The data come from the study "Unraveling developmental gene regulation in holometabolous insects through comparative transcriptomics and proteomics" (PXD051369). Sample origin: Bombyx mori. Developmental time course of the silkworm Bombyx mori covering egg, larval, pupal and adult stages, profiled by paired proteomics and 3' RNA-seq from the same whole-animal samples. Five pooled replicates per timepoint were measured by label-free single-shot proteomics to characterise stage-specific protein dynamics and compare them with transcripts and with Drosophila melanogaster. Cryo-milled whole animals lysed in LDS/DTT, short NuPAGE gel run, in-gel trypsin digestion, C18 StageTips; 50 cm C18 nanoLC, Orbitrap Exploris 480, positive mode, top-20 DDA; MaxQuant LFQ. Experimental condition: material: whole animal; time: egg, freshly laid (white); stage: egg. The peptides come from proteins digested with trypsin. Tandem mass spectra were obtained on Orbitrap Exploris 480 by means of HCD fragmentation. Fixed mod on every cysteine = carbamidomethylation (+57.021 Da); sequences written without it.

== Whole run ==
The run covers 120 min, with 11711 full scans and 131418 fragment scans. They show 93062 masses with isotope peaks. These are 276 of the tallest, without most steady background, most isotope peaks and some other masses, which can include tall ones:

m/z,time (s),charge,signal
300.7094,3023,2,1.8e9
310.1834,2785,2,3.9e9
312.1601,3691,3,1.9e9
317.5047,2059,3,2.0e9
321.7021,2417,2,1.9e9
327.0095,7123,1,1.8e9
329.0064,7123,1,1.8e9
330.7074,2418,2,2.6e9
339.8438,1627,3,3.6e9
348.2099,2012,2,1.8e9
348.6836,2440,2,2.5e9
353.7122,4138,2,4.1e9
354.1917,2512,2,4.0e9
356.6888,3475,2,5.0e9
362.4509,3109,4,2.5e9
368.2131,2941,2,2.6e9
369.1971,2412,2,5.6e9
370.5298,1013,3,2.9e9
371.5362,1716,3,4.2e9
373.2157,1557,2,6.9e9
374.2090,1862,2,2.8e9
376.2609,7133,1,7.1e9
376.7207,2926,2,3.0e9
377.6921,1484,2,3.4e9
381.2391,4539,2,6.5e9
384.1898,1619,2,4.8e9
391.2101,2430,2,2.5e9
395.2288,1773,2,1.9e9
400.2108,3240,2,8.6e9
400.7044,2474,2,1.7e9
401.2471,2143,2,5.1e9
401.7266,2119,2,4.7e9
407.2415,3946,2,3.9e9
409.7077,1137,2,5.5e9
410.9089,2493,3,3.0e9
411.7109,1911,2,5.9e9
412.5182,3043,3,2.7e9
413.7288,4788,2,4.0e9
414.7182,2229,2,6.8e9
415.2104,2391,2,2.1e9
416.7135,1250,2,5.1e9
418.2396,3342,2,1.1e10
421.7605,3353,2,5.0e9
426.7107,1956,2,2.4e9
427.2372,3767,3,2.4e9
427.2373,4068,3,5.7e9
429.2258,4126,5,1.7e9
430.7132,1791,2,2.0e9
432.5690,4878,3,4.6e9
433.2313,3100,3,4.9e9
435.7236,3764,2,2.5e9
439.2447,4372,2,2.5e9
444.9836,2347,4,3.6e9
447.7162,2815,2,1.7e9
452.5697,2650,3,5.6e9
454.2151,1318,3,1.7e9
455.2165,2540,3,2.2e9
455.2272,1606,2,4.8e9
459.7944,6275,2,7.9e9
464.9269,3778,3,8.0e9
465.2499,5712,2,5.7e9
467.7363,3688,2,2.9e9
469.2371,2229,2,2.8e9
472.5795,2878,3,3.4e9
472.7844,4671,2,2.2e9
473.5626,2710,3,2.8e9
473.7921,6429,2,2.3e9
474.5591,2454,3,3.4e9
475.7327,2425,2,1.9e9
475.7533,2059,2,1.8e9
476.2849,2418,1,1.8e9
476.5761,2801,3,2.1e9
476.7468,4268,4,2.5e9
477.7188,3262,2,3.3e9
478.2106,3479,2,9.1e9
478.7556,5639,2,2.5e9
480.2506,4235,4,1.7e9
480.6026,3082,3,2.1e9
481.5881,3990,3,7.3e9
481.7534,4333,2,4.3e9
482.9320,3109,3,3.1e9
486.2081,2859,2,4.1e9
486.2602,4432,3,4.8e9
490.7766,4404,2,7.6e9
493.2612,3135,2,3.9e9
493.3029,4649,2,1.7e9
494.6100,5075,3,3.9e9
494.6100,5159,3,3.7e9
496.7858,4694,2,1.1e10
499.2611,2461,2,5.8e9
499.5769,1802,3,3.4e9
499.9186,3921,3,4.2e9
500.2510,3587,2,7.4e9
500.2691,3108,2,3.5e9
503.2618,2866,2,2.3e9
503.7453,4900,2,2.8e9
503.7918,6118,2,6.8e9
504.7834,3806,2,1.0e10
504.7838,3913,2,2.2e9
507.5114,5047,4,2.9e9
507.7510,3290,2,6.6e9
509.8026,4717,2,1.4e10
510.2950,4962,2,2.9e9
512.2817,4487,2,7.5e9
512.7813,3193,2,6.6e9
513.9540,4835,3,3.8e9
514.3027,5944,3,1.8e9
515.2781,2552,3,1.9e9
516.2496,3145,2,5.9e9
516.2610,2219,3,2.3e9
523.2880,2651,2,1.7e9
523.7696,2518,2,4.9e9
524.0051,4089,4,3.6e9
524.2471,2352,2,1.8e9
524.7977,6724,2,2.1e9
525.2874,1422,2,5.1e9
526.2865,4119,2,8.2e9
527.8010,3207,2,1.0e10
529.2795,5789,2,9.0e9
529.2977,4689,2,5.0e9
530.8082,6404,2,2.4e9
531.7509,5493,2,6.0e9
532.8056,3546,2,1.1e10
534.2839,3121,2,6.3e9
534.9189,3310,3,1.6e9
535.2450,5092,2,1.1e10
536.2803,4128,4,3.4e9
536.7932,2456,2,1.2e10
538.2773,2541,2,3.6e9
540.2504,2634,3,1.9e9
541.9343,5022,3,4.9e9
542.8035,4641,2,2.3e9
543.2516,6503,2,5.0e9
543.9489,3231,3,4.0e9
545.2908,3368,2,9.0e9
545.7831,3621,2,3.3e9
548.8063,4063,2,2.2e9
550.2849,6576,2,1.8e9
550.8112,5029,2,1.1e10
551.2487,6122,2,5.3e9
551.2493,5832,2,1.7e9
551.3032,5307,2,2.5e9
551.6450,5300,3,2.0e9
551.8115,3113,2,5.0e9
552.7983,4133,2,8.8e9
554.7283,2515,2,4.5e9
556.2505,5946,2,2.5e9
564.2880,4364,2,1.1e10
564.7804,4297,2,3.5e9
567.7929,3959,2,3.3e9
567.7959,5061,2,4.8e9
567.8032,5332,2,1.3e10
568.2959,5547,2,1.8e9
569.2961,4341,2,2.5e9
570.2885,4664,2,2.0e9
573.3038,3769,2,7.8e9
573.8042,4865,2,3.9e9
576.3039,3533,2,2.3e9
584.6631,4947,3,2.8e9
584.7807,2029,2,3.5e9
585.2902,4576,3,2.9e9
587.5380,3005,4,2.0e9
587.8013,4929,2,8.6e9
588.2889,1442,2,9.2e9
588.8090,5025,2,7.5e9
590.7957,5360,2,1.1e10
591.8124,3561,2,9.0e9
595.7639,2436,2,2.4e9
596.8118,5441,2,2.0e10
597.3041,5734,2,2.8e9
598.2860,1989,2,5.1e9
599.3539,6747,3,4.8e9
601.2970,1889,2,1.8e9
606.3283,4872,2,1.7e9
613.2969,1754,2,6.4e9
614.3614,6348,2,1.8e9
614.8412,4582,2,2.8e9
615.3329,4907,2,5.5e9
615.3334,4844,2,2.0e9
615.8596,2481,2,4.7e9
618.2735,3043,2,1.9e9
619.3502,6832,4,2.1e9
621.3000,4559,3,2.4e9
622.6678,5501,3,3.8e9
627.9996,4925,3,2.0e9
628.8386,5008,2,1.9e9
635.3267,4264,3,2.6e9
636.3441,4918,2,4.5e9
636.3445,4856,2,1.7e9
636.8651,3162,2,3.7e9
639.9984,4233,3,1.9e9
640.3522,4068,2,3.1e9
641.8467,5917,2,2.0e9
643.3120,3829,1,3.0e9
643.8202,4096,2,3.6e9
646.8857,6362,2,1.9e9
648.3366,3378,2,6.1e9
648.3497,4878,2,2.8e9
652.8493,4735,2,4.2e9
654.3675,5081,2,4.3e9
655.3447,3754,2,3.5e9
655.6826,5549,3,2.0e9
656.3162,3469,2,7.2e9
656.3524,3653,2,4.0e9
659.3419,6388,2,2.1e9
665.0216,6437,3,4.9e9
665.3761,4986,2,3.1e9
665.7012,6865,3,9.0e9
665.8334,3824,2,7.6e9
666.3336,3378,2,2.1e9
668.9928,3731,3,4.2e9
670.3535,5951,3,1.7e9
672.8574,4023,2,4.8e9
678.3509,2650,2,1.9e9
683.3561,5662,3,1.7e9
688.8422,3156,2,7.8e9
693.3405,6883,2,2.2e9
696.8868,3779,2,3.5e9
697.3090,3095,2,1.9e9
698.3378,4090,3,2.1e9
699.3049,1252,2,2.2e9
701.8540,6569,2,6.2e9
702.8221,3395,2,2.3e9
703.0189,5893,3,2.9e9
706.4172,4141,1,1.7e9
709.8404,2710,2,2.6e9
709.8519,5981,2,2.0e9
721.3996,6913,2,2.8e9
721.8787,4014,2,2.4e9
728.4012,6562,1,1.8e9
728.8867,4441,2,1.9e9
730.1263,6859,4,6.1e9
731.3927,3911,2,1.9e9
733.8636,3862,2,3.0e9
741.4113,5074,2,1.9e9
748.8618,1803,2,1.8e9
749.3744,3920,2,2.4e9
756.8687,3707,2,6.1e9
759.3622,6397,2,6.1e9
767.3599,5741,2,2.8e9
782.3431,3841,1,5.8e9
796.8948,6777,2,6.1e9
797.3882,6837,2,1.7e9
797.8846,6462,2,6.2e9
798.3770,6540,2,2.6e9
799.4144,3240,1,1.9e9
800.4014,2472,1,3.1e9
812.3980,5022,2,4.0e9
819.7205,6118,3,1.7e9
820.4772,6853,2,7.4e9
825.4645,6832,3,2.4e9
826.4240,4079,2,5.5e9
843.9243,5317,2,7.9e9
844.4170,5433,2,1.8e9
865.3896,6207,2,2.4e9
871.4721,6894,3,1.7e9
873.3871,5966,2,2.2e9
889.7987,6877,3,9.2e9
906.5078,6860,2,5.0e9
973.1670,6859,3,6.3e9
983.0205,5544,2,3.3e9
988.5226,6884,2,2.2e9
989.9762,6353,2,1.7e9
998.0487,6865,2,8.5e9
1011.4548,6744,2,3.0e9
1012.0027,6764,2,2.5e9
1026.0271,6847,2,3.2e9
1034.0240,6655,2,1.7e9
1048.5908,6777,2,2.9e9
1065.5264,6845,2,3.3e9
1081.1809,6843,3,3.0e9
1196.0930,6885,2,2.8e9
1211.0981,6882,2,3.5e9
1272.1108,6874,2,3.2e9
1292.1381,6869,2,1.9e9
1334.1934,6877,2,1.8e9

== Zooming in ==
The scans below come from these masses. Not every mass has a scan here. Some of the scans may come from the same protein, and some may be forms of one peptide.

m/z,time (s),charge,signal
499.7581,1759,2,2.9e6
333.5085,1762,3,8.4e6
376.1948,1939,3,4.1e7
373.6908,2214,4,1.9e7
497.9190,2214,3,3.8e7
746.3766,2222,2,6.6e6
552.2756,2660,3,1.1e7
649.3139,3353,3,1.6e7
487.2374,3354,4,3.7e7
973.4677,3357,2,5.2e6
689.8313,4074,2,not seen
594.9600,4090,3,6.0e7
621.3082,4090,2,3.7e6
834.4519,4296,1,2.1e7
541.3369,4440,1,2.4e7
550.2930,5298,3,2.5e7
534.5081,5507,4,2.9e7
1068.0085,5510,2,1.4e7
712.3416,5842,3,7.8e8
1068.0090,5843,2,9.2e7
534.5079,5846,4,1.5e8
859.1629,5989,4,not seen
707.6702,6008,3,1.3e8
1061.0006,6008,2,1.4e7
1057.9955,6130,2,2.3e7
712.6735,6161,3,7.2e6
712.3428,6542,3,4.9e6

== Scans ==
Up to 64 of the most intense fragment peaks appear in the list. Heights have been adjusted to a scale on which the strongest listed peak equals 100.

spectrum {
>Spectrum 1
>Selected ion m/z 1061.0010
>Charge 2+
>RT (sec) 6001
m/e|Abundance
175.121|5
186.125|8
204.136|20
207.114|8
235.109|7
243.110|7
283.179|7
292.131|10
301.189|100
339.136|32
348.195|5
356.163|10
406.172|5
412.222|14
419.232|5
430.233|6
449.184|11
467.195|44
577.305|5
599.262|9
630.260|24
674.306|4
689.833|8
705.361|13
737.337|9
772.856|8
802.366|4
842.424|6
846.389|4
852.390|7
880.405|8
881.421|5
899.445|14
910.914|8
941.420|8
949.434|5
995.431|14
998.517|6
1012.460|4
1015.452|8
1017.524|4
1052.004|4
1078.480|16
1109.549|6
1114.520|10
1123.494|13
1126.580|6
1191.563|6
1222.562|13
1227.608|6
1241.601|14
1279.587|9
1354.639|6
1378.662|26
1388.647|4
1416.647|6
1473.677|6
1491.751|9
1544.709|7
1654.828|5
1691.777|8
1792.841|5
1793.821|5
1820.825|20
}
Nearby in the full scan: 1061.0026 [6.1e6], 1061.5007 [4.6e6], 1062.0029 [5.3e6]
First choice: [Formyl]-FYQYIHDQVGHGAFEPGK (very likely, 85%)
Source protein: Egg-specific protein (693022, Q17219)
Peak assignments: y2 (204.136), y3 (301.189), y4 (430.233), y5 (577.305), y7 (705.361), y8 (842.424), y9 (899.445), y10 (998.517), y11 (1126.580), y12 (1241.601), y13 (1378.662), y13++ (689.833), y14 (1491.751), y15 (1654.828), b2 (339.136), b3 (467.195), b4 (630.260), b6 (880.405), b7 (995.431), b8 (1123.494), b9 (1222.562), b10 (1279.587), b11 (1416.647), b12 (1473.677), b12++ (737.337), b13 (1544.709), b13++ (772.856), b14 (1691.777), b14++ (846.389), b15 (1820.825), b15++ (910.914), y2-H2O (186.125), y3-H2O (283.179), y4-H2O (412.222), y11-NH3 (1109.549), b3-H2O (449.184), a11 (1388.647), precursor-H2O++ (1052.004), internal-YQ (292.131)

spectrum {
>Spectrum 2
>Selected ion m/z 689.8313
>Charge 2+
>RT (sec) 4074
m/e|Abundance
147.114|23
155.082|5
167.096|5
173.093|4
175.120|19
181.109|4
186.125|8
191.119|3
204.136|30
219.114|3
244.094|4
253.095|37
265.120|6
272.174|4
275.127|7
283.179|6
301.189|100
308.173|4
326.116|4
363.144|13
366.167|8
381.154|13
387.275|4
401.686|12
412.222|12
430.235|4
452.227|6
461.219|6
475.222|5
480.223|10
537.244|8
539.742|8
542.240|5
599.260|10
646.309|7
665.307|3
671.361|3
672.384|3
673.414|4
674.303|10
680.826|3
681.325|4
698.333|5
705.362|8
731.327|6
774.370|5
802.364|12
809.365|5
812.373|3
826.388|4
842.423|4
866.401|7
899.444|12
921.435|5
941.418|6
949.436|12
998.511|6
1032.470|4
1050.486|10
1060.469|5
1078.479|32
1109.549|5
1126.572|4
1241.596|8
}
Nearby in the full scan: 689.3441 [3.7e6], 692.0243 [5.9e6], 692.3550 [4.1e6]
Compared with scan 1, the neutral mass is about 742.34 Da lighter. The peaks in common include that scan's y3, y4, y7, y8, y9, y10, y11 and y12. Moved by the same mass: that scan's b7 to 253.095 (b2 here), b8 to 381.154 (b3 here), b9 to 480.223 (b4 here), b10 to 537.244 (b5 here), b11 to 674.303 (b6 here).
First choice: HDQVGHGAFEPGK (near certain, 99%)
Source protein: Egg-specific protein (693022, Q17219)
Peak assignments: y1 (147.114), y2 (204.136), y3 (301.189), y4 (430.235), y7 (705.362), y8 (842.423), y9 (899.444), y10 (998.511), y11 (1126.572), y12 (1241.596), b2 (253.095), b3 (381.154), b4 (480.223), b5 (537.244), b6 (674.303), b7 (731.327), b7++ (366.167), b8 (802.364), b8++ (401.686), b9 (949.436), b9++ (475.222), b10 (1078.479), b10++ (539.742), y2-H2O (186.125), y3-H2O (283.179), y4-H2O (412.222), y11-NH3 (1109.549), b3-H2O (363.144), b10-H2O (1060.469), a4 (452.227), a6 (646.309), a8 (774.370), a9 (921.435), a10 (1050.486), precursor-H2O++ (680.826), precursor-NH3++ (681.325), internal-PG (155.082), internal-AF-CO (191.119), internal-AF (219.114), internal-DQ (244.094)

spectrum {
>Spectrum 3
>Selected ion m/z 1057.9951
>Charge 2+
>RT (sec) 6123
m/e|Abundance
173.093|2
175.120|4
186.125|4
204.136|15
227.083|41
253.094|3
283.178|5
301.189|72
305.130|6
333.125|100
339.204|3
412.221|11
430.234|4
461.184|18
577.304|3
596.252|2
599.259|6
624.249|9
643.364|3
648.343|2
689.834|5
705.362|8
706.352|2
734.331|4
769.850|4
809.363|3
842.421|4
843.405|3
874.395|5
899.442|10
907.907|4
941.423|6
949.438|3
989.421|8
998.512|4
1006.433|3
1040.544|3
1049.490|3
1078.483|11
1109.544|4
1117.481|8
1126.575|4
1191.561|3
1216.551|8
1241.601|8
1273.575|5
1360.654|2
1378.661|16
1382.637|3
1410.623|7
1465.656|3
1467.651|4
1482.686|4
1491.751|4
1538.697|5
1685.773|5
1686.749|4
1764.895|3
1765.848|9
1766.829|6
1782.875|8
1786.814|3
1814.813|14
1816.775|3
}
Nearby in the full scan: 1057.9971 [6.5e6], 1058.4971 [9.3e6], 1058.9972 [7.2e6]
First choice: none found

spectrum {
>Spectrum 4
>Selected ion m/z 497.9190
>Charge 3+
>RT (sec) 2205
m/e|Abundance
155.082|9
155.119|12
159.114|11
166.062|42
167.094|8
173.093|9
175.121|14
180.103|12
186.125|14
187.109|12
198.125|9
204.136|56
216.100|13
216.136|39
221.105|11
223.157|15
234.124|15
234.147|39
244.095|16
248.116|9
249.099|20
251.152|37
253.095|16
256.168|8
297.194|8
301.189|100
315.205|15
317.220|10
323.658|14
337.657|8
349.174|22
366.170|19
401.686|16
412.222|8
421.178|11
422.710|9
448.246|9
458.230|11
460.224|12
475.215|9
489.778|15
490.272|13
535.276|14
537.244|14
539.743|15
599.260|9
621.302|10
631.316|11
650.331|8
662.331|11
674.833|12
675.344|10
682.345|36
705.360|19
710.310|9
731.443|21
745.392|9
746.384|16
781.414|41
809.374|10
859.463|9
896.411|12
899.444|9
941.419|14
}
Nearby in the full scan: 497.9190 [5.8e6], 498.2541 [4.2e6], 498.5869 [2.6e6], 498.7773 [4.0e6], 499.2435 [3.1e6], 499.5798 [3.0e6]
Relative to scan 2, this peptide measures about 113.09 Da heavier. The peaks in common include scan 2's y2, y3, y7 and y9. Moved by the same mass, divided by the ion's charge: scan 2's b5 to 650.331 (b6 here), b7++ to 422.710 (b8++ here), b8++ to 458.230 (b9++ here).
First choice: IHDQVGHGAFEPGK (near certain, 99%)
Source protein: Egg-specific protein (693022, Q17219)
Peak assignments: y2 (204.136), y3 (301.189), y7 (705.360), y9 (899.444), y12++ (621.302), y13+++ (460.224), b2 (251.152), b6 (650.331), b8++ (422.710), b9++ (458.230), y2-H2O (186.125), y2-NH3 (187.109), y4-H2O (412.222), y6-NH3 (631.316), a2 (223.157)

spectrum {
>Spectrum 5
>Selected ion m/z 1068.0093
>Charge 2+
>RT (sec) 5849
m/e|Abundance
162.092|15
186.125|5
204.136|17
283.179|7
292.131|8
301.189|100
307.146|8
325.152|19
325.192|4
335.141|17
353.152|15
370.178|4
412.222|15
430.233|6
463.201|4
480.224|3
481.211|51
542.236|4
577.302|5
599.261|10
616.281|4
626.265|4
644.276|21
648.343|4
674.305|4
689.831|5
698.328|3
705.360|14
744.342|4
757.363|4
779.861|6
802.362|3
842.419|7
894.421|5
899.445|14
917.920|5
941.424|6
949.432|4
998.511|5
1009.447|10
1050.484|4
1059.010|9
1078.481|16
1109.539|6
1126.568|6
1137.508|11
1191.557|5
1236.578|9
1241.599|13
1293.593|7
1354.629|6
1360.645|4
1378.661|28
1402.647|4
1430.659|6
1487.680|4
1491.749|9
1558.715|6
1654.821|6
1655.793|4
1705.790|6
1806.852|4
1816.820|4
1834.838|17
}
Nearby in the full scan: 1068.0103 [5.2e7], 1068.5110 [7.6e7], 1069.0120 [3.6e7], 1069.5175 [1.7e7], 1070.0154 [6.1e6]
Compared with scan 1, this peptide measures about 14.02 Da heavier. The peaks in common include that scan's y9, y10, y11, y12, y13, y13++, y14 and y15. Shifted by that mass: that scan's b2 to 353.152, b3 to 481.211, b4 to 644.276, b6 to 894.421, b7 to 1009.447.
First choice: [Acetyl]-FYQYIHDQVGHGAFEPGK (likely, 80%)
Source protein: Egg-specific protein (693022, Q17219), if the peptide is right
Peak assignments: y2 (204.136), y3 (301.189), y4 (430.233), y5 (577.302), y6 (648.343), y7 (705.360), y8 (842.419), y9 (899.445), y10 (998.511), y11 (1126.568), y12 (1241.599), y13 (1378.661), y13++ (689.831), y14 (1491.749), y15 (1654.821), b2 (353.152), b3 (481.211), b4 (644.276), b5 (757.363), b6 (894.421), b7 (1009.447), b8 (1137.508), b9 (1236.578), b10 (1293.593), b11 (1430.659), b12 (1487.680), b12++ (744.342), b13 (1558.715), b13++ (779.861), b14 (1705.790), b15 (1834.838), b15++ (917.920), y2-H2O (186.125), y3-H2O (283.179), y4-H2O (412.222), y11-NH3 (1109.539), y13-H2O (1360.645), b2-H2O (335.141), b3-H2O (463.201), b4-H2O (626.265), b15-H2O (1816.820), a1 (162.092), a2 (325.152), a4 (616.281), precursor-H2O++ (1059.010), internal-YQ (292.131), internal-HDQV (480.224)

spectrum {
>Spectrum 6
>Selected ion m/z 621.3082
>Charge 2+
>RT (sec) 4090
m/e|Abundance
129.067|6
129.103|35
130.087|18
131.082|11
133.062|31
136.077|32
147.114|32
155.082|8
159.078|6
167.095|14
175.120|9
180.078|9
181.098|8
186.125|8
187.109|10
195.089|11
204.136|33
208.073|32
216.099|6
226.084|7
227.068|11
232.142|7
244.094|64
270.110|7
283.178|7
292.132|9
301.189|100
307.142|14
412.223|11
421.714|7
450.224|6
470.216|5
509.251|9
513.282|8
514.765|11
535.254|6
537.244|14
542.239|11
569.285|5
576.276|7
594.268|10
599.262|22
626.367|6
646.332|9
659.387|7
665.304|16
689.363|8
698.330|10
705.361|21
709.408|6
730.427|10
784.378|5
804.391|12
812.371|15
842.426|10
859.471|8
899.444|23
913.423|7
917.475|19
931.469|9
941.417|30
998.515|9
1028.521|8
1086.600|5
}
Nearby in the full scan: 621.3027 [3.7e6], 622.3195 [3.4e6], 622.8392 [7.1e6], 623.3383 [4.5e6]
Relative to scan 2, the neutral mass is about 137.05 Da lighter. Recurring here: scan 2's y1, y2, y3, y7, y8, y9 and y10. Moved by the same mass: scan 2's b6 to 537.244 (b5 here), b7 to 594.268 (b6 here), b8 to 665.304 (b7 here), b10 to 941.417 (b9 here).
First choice: DQVGHGAFEPGK (very likely, 90%)
Source protein: Egg-specific protein (693022, Q17219)
Peak assignments: y1 (147.114), y2 (204.136), y3 (301.189), y7 (705.361), y8 (842.426), y8++ (421.714), y9 (899.444), y9++ (450.224), y10 (998.515), b2 (244.094), b5 (537.244), b6 (594.268), b7 (665.304), b8 (812.371), b9 (941.417), y1-H2O (129.103), y1-NH3 (130.087), y2-H2O (186.125), y2-NH3 (187.109), y3-H2O (283.178), y4-H2O (412.223), b2-H2O (226.084), b2-NH3 (227.068), a2 (216.099), a5 (509.251), a8 (784.378), a9 (913.423), internal-GA (129.067), internal-PG (155.082), internal-GH-CO (167.095), internal-GH (195.089)

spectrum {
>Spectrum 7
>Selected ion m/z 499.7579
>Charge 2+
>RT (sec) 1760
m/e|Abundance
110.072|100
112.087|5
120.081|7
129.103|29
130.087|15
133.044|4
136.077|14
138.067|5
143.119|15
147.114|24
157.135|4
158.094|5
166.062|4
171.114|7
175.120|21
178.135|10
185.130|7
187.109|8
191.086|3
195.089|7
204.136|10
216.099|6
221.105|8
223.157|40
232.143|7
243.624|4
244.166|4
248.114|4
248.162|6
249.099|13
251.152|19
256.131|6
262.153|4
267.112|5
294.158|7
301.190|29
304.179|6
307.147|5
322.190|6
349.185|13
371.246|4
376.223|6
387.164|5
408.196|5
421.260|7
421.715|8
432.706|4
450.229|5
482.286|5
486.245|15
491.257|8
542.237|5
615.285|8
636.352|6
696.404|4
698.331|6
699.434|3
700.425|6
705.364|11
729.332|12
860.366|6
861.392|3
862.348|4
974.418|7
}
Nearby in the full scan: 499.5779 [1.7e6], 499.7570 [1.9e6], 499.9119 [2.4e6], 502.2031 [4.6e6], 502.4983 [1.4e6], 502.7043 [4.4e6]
Relative to scan 6, the neutral mass is about 243.10 Da lighter. The peaks in common include scan 6's y1, y2, y3, y7, y8++ and y9++. Shifted by that mass: that scan's b9 to 698.331 (b7 here).
First choice: VGHGAFEPGK (near certain, 99%)
Source protein: Egg-specific protein (693022, Q17219)
Peak assignments: y1 (147.114), y2 (204.136), y3 (301.190), y7 (705.364), y8++ (421.715), y9++ (450.229), b3 (294.158), b7 (698.331), y1-NH3 (130.087), y2-NH3 (187.109), a2 (129.103), H immonium (110.072), F immonium (120.081)

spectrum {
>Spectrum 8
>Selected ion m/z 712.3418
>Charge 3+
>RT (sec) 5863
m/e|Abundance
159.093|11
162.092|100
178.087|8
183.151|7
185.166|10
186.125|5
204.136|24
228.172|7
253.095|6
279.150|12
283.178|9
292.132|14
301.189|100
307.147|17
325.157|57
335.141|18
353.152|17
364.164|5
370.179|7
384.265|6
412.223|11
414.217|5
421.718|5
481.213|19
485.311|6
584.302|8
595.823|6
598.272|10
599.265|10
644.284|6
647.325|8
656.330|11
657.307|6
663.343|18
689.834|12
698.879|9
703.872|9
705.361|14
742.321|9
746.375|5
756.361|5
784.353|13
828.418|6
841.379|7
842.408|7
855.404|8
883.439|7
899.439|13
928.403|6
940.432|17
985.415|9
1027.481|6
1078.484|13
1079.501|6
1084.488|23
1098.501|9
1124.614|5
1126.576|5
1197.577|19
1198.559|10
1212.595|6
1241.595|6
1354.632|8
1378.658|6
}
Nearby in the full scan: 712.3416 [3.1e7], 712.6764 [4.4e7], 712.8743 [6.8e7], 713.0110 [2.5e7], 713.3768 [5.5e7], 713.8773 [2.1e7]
Relative to scan 1, this peptide measures about 14.02 Da heavier. The peaks in common include scan 1's y2, y3, y7, y9, y11, y12, y13 and y13++. Moved by the same mass: that scan's b2 to 353.152, b3 to 481.213, b4 to 644.284.
First choice: [Acetyl]-FYQYIHDQVGHGAFEPGK (very likely, 85%)
Source protein: Egg-specific protein (693022, Q17219)
Peak assignments: y2 (204.136), y3 (301.189), y7 (705.361), y8++ (421.718), y9 (899.439), y11 (1126.576), y12 (1241.595), y13 (1378.658), y13++ (689.834), y14++ (746.375), b2 (353.152), b3 (481.213), b4 (644.284), y2-H2O (186.125), y3-H2O (283.178), y4-H2O (412.223), b2-H2O (335.141), a1 (162.092), a2 (325.157), internal-HD (253.095), internal-YQ (292.132), internal-YIH (414.217)

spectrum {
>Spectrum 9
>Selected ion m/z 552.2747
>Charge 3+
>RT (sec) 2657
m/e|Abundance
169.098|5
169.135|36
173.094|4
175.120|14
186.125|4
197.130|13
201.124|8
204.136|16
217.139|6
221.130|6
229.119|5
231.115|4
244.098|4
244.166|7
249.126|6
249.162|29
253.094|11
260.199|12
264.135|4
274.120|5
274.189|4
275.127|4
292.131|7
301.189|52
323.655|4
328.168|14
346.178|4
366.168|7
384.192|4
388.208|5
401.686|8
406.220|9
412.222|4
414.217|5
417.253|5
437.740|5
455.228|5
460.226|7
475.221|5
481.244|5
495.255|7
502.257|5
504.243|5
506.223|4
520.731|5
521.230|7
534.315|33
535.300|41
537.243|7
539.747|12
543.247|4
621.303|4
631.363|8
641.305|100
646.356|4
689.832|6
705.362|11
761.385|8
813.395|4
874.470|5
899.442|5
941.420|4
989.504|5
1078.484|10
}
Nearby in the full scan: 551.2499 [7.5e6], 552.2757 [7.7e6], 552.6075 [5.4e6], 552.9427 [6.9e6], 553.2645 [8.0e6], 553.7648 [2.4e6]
Against scan 4, the neutral mass is about 163.07 Da heavier. Recurring here: scan 4's y2, y3, y7, y9, y12++ and y13+++. Shifted by that mass, divided by the ion's charge: that scan's b2 to 414.217 (b3 here), b6 to 813.395 (b7 here), b8++ to 504.243 (b9++ here).
First choice: YIHDQVGHGAFEPGK (near certain, 99%)
Source protein: Egg-specific protein (693022, Q17219)
Peak assignments: y2 (204.136), y3 (301.189), y7 (705.362), y9 (899.442), y12++ (621.303), y13++ (689.832), y13+++ (460.226), b3 (414.217), b7 (813.395), b9++ (504.243), y2-H2O (186.125), y4-H2O (412.222), a2 (249.162)

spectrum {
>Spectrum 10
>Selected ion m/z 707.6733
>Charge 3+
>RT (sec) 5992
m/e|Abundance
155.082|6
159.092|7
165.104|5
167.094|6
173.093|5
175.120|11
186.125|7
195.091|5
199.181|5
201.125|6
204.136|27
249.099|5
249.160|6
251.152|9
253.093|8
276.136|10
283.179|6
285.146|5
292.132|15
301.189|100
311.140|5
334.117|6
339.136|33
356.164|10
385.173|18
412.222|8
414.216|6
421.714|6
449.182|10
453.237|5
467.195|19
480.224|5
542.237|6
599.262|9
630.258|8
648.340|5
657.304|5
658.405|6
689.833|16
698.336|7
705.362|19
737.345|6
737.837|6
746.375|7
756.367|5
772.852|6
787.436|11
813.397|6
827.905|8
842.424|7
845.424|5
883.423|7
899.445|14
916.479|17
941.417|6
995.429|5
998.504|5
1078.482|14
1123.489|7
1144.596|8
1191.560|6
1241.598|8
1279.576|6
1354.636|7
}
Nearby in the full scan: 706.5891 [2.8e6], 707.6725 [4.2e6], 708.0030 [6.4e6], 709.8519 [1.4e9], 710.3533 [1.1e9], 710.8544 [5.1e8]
Same neutral mass as scan 1, at another charge and at about the same time. Recurring here: scan 1's y2, y3, y7, y8, y9, y10, y12 and y13++.
First choice: [Formyl]-FYQYIHDQVGHGAFEPGK (likely, 80%)
Source protein: Egg-specific protein (693022, Q17219), if the peptide is right
Peak assignments: y2 (204.136), y3 (301.189), y6 (648.340), y7 (705.362), y8 (842.424), y8++ (421.714), y9 (899.445), y10 (998.504), y12 (1241.598), y13++ (689.833), y14++ (746.375), y15++ (827.905), b2 (339.136), b3 (467.195), b4 (630.258), b7 (995.429), b8 (1123.489), b10 (1279.576), b13++ (772.852), y2-H2O (186.125), y3-H2O (283.179), y4-H2O (412.222), y16-NH3++ (883.423), b3-H2O (449.182), a2 (311.140), internal-PG (155.082), internal-IH (251.152), internal-HD (253.093), internal-GAF (276.136), internal-YQ (292.132), internal-YIH (414.216), internal-HDQV (480.224)

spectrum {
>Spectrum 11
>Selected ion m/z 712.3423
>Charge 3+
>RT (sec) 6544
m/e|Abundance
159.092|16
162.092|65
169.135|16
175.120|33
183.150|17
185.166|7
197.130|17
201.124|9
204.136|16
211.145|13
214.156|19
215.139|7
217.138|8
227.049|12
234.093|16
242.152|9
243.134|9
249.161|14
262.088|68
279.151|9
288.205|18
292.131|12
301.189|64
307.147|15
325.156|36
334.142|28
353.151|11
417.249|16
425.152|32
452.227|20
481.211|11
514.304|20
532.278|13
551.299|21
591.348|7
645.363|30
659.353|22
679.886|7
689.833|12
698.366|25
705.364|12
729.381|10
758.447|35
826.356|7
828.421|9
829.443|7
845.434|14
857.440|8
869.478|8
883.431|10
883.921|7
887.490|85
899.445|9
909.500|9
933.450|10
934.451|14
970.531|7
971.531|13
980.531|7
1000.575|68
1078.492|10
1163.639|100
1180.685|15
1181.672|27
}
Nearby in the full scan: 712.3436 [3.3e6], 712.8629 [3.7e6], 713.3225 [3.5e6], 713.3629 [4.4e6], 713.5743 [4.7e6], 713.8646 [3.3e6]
First choice: [Acetyl]-FYQYIHDQVGHGAFEPGK (long shot, 35%)
Source protein: Egg-specific protein (693022, Q17219), if the peptide is right
Peak assignments: y2 (204.136), y3 (301.189), y7 (705.364), y9 (899.445), y13++ (689.833), b2 (353.151), b3 (481.211), y16-NH3++ (883.431), a1 (162.092), a2 (325.156)

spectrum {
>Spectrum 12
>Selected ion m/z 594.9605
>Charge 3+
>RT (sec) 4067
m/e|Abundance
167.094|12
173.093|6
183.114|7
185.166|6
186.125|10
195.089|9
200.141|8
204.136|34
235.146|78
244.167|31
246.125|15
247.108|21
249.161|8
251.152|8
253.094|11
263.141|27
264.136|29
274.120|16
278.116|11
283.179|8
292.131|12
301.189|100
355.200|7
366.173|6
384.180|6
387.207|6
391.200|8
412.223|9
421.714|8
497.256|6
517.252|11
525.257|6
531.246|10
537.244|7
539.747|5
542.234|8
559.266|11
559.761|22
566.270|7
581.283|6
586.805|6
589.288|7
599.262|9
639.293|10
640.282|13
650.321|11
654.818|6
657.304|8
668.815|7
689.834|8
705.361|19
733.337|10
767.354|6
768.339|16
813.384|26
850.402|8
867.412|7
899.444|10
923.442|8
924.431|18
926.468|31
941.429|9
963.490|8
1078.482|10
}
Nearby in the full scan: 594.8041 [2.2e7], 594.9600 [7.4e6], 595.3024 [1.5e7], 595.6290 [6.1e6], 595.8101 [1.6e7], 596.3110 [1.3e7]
Compared with scan 9, the neutral mass is about 128.06 Da heavier. Shared peaks include scan 9's y2, y3, y7, y9 and y13++.
First choice: QYIHDQVGHGAFEPGK (near certain, 99%)
Source protein: Egg-specific protein (693022, Q17219)
Peak assignments: y2 (204.136), y3 (301.189), y7 (705.361), y8++ (421.714), y9 (899.444), y13++ (689.834), b2 (292.131), b5 (657.304), y2-H2O (186.125), y3-H2O (283.179), y4-H2O (412.223), b2-H2O (274.120), b3-H2O (387.207), b5-H2O (639.293), b5-NH3 (640.282), b6-H2O (767.354), b6-NH3 (768.339), b6-H2O++ (384.180), b7-NH3 (867.412), b8-H2O (923.442), b8-NH3 (924.431), b9-NH3++ (531.246), b10-H2O++ (559.266), b10-NH3++ (559.761), b12-NH3++ (668.815), b13-NH3++ (733.337), a2 (264.136), precursor-NH3+++ (589.288), internal-GH-CO (167.094), internal-GH (195.089), internal-IH (251.152), internal-HD (253.094)

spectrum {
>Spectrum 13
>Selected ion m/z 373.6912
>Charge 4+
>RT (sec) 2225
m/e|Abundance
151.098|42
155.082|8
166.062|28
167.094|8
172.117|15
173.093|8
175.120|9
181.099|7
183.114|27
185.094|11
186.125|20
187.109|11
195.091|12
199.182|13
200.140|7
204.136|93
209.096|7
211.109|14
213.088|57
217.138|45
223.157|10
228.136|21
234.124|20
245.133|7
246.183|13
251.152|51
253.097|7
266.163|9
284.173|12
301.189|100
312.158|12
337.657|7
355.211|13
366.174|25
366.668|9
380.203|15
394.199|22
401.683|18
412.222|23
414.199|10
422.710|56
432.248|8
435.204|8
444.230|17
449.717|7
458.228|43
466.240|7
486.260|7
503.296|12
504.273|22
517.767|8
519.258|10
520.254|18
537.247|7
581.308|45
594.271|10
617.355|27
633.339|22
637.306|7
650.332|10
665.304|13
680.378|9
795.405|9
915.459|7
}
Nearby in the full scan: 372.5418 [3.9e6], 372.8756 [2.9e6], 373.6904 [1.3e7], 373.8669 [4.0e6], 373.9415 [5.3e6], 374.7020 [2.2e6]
The same neutral mass as scan 4, in a different charge state and at about the same time. Shared peaks include scan 4's b2, b6, b8++, b9++, y2 and y3.
First choice: IHDQVGHGAFEPGK (near certain, 99%)
Source protein: Egg-specific protein (693022, Q17219)
Peak assignments: y2 (204.136), y3 (301.189), y3++ (151.098), b2 (251.152), b6 (650.332), b7++ (394.199), b8++ (422.710), b9++ (458.228), y2-H2O (186.125), y2-NH3 (187.109), y4-H2O (412.222), b8-NH3++ (414.199), b9-NH3++ (449.717), a2 (223.157), internal-PG (155.082), internal-GH-CO (167.094), internal-GH (195.091), internal-QV-CO (200.140), internal-QV (228.136), internal-HD (253.097)

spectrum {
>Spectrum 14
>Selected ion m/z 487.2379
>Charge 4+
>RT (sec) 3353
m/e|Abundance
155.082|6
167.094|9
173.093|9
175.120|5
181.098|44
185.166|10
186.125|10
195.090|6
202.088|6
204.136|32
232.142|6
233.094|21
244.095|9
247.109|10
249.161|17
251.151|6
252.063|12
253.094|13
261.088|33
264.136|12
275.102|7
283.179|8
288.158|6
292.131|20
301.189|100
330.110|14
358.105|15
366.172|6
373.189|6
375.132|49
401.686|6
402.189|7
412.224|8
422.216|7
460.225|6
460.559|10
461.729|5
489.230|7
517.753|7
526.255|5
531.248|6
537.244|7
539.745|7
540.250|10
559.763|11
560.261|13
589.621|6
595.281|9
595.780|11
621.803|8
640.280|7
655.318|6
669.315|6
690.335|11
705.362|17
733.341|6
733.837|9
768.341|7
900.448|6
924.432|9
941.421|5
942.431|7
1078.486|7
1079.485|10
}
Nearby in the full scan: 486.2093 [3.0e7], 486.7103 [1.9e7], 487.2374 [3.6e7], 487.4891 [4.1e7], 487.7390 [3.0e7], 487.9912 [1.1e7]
Compared with scan 12, the neutral mass is about 163.06 Da heavier. Shared peaks include that scan's y2, y3 and y7.
First choice: YQYIHDQVGHGAFEPGK (very likely, 90%)
Source protein: Egg-specific protein (693022, Q17219)
Peak assignments: y2 (204.136), y3 (301.189), y7 (705.362), y13+++ (460.225), b2 (292.131), y2-H2O (186.125), y3-H2O (283.179), y4-H2O (412.224), b2-NH3 (275.102), b6-H2O++ (401.686), a2 (264.136), internal-QVGH (422.216)

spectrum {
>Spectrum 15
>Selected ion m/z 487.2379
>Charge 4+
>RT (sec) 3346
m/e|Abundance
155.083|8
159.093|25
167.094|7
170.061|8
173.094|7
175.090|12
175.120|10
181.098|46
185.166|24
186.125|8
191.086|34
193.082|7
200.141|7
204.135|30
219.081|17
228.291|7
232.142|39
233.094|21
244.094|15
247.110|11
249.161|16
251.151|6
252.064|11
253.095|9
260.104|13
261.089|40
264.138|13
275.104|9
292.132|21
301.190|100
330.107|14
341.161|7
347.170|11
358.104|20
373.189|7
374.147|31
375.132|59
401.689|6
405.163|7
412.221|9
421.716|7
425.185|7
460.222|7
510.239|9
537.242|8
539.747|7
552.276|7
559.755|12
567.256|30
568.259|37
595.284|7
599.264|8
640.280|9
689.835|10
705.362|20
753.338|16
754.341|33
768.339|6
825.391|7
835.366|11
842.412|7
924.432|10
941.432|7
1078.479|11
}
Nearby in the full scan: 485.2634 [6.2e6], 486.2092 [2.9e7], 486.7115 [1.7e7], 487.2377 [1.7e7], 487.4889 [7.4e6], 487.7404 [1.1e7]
Same precursor as scan 14 and at about the same time. Recurring here: scan 14's b2, y2, y3, y7 and y13+++.
First choice: YQYIHDQVGHGAFEPGK (very likely, 90%)
Source protein: Egg-specific protein (693022, Q17219)
Peak assignments: y2 (204.135), y3 (301.190), y7 (705.362), y8 (842.412), y8++ (421.716), y13++ (689.835), y13+++ (460.222), y15+++ (552.276), b2 (292.132), y2-H2O (186.125), y4-H2O (412.221), y8-NH3 (825.391), b2-NH3 (275.104), a2 (264.138)

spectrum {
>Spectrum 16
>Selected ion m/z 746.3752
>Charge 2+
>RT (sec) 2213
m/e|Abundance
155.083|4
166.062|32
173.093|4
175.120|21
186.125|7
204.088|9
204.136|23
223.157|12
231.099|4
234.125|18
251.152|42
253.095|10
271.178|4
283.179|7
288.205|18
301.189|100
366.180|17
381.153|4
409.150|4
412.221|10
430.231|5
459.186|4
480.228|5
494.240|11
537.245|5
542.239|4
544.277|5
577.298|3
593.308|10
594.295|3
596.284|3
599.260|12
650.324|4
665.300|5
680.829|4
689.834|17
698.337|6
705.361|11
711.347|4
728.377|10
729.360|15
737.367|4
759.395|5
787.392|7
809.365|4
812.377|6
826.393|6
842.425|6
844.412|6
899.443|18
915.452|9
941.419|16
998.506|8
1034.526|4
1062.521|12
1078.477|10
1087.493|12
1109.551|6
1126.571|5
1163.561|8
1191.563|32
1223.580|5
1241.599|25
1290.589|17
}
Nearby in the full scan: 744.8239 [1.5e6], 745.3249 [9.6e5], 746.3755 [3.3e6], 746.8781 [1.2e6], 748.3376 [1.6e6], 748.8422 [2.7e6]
Same neutral mass as scan 13, in a different charge state and at about the same time. Shared peaks include scan 13's b2, b6, y2 and y3.
First choice: IHDQVGHGAFEPGK (near certain, 99%)
Source protein: Egg-specific protein (693022, Q17219)
Peak assignments: y2 (204.136), y3 (301.189), y4 (430.231), y5 (577.298), y7 (705.361), y8 (842.425), y9 (899.443), y10 (998.506), y11 (1126.571), y12 (1241.599), y13++ (689.834), b2 (251.152), b3 (366.180), b4 (494.240), b5 (593.308), b6 (650.324), b7 (787.392), b8 (844.412), b9 (915.452), b10 (1062.521), b11 (1191.563), b11++ (596.284), y2-H2O (186.125), y3-H2O (283.179), y4-H2O (412.221), y11-NH3 (1109.551), y12-H2O (1223.580), y13-H2O++ (680.829), b8-H2O (826.393), a2 (223.157), a7 (759.395), a10 (1034.526), a11 (1163.561), precursor-H2O++ (737.367), internal-PG (155.083), internal-HD (253.095), internal-HDQ (381.153)

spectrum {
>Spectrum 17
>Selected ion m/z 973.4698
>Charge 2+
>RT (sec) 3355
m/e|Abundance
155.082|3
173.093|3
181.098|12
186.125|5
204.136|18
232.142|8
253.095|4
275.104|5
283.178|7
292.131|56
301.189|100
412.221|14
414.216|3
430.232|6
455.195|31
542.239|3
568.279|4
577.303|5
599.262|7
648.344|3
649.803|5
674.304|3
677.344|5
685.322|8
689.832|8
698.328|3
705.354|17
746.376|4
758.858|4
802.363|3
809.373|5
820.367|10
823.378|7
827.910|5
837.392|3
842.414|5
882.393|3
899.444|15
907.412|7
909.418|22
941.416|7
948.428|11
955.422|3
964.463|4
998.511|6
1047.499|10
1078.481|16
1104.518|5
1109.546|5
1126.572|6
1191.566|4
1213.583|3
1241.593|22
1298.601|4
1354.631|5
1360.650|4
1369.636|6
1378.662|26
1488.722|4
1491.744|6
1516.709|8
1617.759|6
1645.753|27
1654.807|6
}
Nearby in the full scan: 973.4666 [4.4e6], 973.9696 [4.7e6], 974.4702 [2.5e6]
The same neutral mass as scan 14, in a different charge state and at about the same time. Recurring here: scan 14's b2, y2 and y3.
First choice: YQYIHDQVGHGAFEPGK (near certain, 99%)
Source protein: Egg-specific protein (693022, Q17219)
Peak assignments: y2 (204.136), y3 (301.189), y4 (430.232), y5 (577.303), y6 (648.344), y8 (842.414), y9 (899.444), y10 (998.511), y11 (1126.572), y13 (1378.662), y13++ (689.832), y14 (1491.744), y14++ (746.376), y15 (1654.807), y15++ (827.910), b2 (292.131), b3 (455.195), b4 (568.279), b6 (820.367), b7 (948.428), b8 (1047.499), b9 (1104.518), b11 (1298.601), b11++ (649.803), b12 (1369.636), b12++ (685.322), b13 (1516.709), b13++ (758.858), b14 (1645.753), b14++ (823.378), y2-H2O (186.125), y3-H2O (283.178), y4-H2O (412.221), y11-NH3 (1109.546), y13-H2O (1360.650), b2-NH3 (275.104), b6-H2O (802.363), a14 (1617.759), precursor-H2O++ (964.463), internal-PG (155.082), internal-HD (253.095), internal-YIH (414.216)

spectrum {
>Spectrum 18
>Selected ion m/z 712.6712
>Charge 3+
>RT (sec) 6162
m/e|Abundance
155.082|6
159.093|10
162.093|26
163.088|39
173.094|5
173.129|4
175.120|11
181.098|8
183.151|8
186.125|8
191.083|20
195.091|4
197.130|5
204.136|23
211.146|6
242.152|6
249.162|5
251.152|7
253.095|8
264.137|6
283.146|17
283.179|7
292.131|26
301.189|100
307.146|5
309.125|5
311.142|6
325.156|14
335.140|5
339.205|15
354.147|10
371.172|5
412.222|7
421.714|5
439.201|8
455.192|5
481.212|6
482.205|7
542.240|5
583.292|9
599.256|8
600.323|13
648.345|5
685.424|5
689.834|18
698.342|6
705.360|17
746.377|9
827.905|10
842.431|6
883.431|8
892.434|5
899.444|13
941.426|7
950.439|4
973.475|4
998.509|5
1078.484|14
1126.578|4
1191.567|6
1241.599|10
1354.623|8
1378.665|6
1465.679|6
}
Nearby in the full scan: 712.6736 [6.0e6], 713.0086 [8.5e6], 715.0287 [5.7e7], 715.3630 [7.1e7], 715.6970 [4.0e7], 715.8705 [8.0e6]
Relative to scan 8, the neutral mass is about 0.99 Da heavier. The peaks in common include that scan's y7, y8++, y9, y11, y12, y13, y13++ and y14++. Moved by the same mass: that scan's b2 to 354.147, b3 to 482.205.
First choice: [Carbamyl]-FYQYIHDQVGHGAFEPGK (very likely, 90%)
Source protein: Egg-specific protein (693022, Q17219)
Peak assignments: y2 (204.136), y3 (301.189), y6 (648.345), y7 (705.360), y8 (842.431), y8++ (421.714), y9 (899.444), y10 (998.509), y11 (1126.578), y12 (1241.599), y13 (1378.665), y13++ (689.834), y14++ (746.377), y15++ (827.905), y17++ (973.475), b1 (191.083), b2 (354.147), b3 (482.205), y2-H2O (186.125), y3-H2O (283.179), y4-H2O (412.222), y16-NH3++ (883.431), b6-H2O++ (439.201), a1 (163.088), internal-PG (155.082), internal-GH (195.091), internal-IH (251.152), internal-HD (253.095), internal-YQ-CO (264.137), internal-YQ (292.131)

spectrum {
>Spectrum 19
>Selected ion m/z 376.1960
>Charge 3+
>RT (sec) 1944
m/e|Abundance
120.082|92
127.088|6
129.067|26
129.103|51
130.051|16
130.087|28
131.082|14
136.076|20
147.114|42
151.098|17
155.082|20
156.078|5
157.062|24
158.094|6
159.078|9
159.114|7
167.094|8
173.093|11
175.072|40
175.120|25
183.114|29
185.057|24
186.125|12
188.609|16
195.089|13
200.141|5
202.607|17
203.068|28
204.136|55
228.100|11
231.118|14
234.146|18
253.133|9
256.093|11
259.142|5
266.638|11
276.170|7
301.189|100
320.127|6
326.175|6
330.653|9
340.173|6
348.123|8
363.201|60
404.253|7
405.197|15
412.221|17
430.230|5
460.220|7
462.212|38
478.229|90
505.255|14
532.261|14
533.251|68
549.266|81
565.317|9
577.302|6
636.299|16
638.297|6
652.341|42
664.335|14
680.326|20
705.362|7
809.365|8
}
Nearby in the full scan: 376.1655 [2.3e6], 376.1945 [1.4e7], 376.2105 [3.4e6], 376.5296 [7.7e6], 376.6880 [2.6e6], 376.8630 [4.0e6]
Against scan 6, this peptide measures about 115.04 Da lighter. Shared peaks include scan 6's y1, y2, y3 and y7.
First choice: QVGHGAFEPGK (near certain, 99%)
Source protein: Egg-specific protein (693022, Q17219)
Peak assignments: y1 (147.114), y2 (204.136), y3 (301.189), y3++ (151.098), y4 (430.230), y5 (577.302), y7 (705.362), y1-H2O (129.103), y1-NH3 (130.087), y2-H2O (186.125), y4-H2O (412.221), b4-H2O++ (202.607), b5-NH3 (462.212), b5-H2O++ (231.118), b6-H2O (532.261), b6-NH3 (533.251), b6-H2O++ (266.638), b7-NH3 (680.326), b7-H2O++ (340.173), b8-NH3 (809.365), a2 (200.141), F immonium (120.082)

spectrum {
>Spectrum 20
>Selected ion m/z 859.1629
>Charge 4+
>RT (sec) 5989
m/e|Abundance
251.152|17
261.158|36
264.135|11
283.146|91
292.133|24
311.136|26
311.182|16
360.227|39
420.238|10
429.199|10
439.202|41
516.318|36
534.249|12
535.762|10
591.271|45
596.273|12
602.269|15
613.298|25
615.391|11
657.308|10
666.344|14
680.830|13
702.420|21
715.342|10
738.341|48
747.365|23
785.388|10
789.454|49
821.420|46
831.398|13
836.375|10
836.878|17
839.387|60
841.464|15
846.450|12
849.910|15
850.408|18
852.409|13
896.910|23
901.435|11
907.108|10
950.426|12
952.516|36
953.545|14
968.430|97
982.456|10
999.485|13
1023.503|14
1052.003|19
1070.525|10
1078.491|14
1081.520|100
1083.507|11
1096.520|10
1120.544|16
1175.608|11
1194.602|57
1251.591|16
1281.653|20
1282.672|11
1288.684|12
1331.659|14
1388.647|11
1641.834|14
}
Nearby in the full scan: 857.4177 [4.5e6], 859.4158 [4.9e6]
First choice: FYQYIHDQVGHGAFEPGK[Formyl]HLIETFGGAACR (very likely, 90%)
Source protein: Egg-specific protein (693022, Q17219)
Peak assignments: y5 (534.249), y6 (591.271), y7 (738.341), y8 (839.387), y9 (968.430), y10 (1081.520), y11 (1194.602), y12 (1331.659), y15 (1641.834), y15++ (821.420), y19++ (1023.503), y21++ (1120.544), y21+++ (747.365), y25+++ (907.108), b3 (439.202), b4 (602.269), b5 (715.342), b6 (852.409), b10 (1251.591), b11 (1388.647), b15++ (896.910), b18++ (1052.003), y9-H2O (950.426), y20-NH3++ (1083.507), a2 (283.146), internal-IH (251.152), internal-YQ-CO (264.135), internal-YQ (292.133)

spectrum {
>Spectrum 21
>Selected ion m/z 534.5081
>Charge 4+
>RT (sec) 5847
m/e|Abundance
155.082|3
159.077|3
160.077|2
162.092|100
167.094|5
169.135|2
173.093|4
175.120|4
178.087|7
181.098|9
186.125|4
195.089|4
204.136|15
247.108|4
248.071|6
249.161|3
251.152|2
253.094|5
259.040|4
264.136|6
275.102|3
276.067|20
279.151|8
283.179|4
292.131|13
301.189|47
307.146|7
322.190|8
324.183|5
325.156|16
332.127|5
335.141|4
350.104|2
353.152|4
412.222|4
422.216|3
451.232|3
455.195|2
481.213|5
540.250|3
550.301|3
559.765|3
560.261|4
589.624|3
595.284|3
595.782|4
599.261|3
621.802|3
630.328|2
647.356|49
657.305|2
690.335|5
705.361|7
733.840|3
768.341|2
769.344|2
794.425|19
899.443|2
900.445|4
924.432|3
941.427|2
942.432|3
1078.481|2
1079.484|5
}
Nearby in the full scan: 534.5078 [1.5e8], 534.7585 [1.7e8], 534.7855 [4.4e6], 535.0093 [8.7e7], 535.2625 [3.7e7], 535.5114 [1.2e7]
First choice: [Acetyl]-FYQYIHDQVGHGAFEPGK (toss-up, 40%)
Source protein: Egg-specific protein (693022, Q17219), if the peptide is right
Peak assignments: y2 (204.136), y3 (301.189), y7 (705.361), y9 (899.443), b2 (353.152), b3 (481.213), y2-H2O (186.125), y3-H2O (283.179), y4-H2O (412.222), y6-H2O (630.328), b2-H2O (335.141), a1 (162.092), a2 (325.156), internal-PG (155.082), internal-GH-CO (167.094), internal-GH (195.089), internal-IH (251.152), internal-HD (253.094), internal-YQ-CO (264.136), internal-YQ (292.131), internal-QVGH (422.216), internal-YQY (455.195)

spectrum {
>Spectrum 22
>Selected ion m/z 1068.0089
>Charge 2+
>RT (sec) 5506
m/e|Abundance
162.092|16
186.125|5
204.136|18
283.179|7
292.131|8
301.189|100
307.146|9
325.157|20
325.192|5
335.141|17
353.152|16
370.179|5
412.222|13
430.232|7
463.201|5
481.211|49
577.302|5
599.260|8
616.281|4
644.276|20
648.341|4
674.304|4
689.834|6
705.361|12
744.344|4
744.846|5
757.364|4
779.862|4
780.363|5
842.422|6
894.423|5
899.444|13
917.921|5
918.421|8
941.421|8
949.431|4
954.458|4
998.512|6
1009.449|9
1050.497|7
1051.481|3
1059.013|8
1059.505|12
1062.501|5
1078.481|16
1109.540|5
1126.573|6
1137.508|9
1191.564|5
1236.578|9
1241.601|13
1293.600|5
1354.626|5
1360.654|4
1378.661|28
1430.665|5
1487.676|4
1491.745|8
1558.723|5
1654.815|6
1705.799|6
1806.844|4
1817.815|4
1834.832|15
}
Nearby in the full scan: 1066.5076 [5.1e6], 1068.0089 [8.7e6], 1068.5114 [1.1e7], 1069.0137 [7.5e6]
The same neutral mass as scan 8, at another charge, but 6 min earlier. Shared peaks include scan 8's y2, y3, y7, y9, y11, y12, y13 and y13++.
First choice: [Acetyl]-FYQYIHDQVGHGAFEPGK (very likely, 85%)
Source protein: Egg-specific protein (693022, Q17219)
Peak assignments: y2 (204.136), y3 (301.189), y4 (430.232), y5 (577.302), y6 (648.341), y7 (705.361), y8 (842.422), y9 (899.444), y10 (998.512), y11 (1126.573), y12 (1241.601), y13 (1378.661), y13++ (689.834), y14 (1491.745), y15 (1654.815), b2 (353.152), b3 (481.211), b4 (644.276), b5 (757.364), b6 (894.423), b7 (1009.449), b8 (1137.508), b9 (1236.578), b10 (1293.600), b11 (1430.665), b12 (1487.676), b12++ (744.344), b13 (1558.723), b13++ (779.862), b14 (1705.799), b15 (1834.832), b15++ (917.921), y2-H2O (186.125), y3-H2O (283.179), y4-H2O (412.222), y11-NH3 (1109.540), y13-H2O (1360.654), b2-H2O (335.141), b3-H2O (463.201), b15-NH3 (1817.815), a1 (162.092), a2 (325.157), a4 (616.281), a15 (1806.844), precursor-H2O++ (1059.013), precursor-NH3++ (1059.505), internal-YQ (292.131), b12++ iso1 (744.846), b13++ iso1 (780.363), b15++ iso1 (918.421)

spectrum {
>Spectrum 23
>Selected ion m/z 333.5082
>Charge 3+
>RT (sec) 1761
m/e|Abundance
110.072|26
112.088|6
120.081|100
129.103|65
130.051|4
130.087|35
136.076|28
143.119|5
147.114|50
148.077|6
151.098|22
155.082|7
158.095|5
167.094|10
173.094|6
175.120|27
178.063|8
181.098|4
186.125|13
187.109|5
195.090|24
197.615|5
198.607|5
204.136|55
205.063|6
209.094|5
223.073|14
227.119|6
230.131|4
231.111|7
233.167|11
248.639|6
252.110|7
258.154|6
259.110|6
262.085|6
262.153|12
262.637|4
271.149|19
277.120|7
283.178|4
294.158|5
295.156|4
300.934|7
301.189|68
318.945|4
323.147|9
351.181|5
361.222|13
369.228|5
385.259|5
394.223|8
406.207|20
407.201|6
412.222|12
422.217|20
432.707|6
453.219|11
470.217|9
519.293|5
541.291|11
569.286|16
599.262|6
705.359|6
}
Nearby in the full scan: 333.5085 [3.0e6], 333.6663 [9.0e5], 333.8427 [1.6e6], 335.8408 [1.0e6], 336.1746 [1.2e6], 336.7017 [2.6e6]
The same neutral mass as scan 7, in a different charge state and at about the same time. Shared peaks include that scan's b3, y1, y2, y3 and y7.
First choice: VGHGAFEPGK (near certain, 99%)
Source protein: Egg-specific protein (693022, Q17219)
Peak assignments: y1 (147.114), y2 (204.136), y3 (301.189), y3++ (151.098), y7 (705.359), b3 (294.158), b4 (351.181), b5 (422.217), b6 (569.286), y1-NH3 (130.087), y2-H2O (186.125), y2-NH3 (187.109), y3-H2O (283.178), y4-H2O (412.222), a2 (129.103), a5 (394.223), a6 (541.291), internal-PG (155.082), internal-GH-CO (167.094), internal-GH (195.090), internal-GHG (252.110), internal-FE-H2O (259.110), internal-FE (277.120), internal-GHGA (323.147), H immonium (110.072), F immonium (120.081)

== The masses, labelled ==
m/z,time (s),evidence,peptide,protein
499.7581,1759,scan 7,VGHGAFEPGK,Egg-specific protein (Q17219)
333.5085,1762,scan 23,VGHGAFEPGK,Egg-specific protein (Q17219)
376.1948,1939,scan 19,QVGHGAFEPGK,Egg-specific protein (Q17219)
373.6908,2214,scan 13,IHDQVGHGAFEPGK,Egg-specific protein (Q17219)
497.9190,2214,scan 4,IHDQVGHGAFEPGK,Egg-specific protein (Q17219)
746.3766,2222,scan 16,IHDQVGHGAFEPGK,Egg-specific protein (Q17219)
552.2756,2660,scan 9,YIHDQVGHGAFEPGK,Egg-specific protein (Q17219)
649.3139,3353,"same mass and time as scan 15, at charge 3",YQYIHDQVGHGAFEPGK,Egg-specific protein (Q17219)
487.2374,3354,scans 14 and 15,YQYIHDQVGHGAFEPGK,Egg-specific protein (Q17219)
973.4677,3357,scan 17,YQYIHDQVGHGAFEPGK,Egg-specific protein (Q17219)
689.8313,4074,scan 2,HDQVGHGAFEPGK,Egg-specific protein (Q17219)
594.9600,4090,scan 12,QYIHDQVGHGAFEPGK,Egg-specific protein (Q17219)
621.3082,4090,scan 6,DQVGHGAFEPGK,Egg-specific protein (Q17219)
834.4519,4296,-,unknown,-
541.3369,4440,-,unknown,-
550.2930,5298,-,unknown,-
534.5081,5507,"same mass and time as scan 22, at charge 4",[Acetyl]-FYQYIHDQVGHGAFEPGK,Egg-specific protein (Q17219)
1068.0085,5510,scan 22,[Acetyl]-FYQYIHDQVGHGAFEPGK,Egg-specific protein (Q17219)
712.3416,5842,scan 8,[Acetyl]-FYQYIHDQVGHGAFEPGK,Egg-specific protein (Q17219)
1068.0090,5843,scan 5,[Acetyl]-FYQYIHDQVGHGAFEPGK (uncertain),"Egg-specific protein (Q17219), if the peptide is right"
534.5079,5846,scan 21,[Acetyl]-FYQYIHDQVGHGAFEPGK (only a guess),"Egg-specific protein (Q17219), if the peptide is right"
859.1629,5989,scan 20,FYQYIHDQVGHGAFEPGK[Formyl]HLIETFGGAACR,Egg-specific protein (Q17219)
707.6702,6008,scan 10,[Formyl]-FYQYIHDQVGHGAFEPGK (uncertain),"Egg-specific protein (Q17219), if the peptide is right"
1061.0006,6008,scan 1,[Formyl]-FYQYIHDQVGHGAFEPGK,Egg-specific protein (Q17219)
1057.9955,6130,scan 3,unknown,-
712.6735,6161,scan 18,[Carbamyl]-FYQYIHDQVGHGAFEPGK,Egg-specific protein (Q17219)
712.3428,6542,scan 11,[Acetyl]-FYQYIHDQVGHGAFEPGK (only a guess),"Egg-specific protein (Q17219), if the peptide is right"

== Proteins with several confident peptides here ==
- Scans 1, 2, 4, 6, 7, 8, 9, 12, 13, 14, 15, 16, 17, 18, 19, 20, 22 and 23: 10 peptides of Egg-specific protein (693022, Q17219). These scans cover residues 377-406 of its 559 residues. Scans 5, 10, 11 and 21 may belong here too.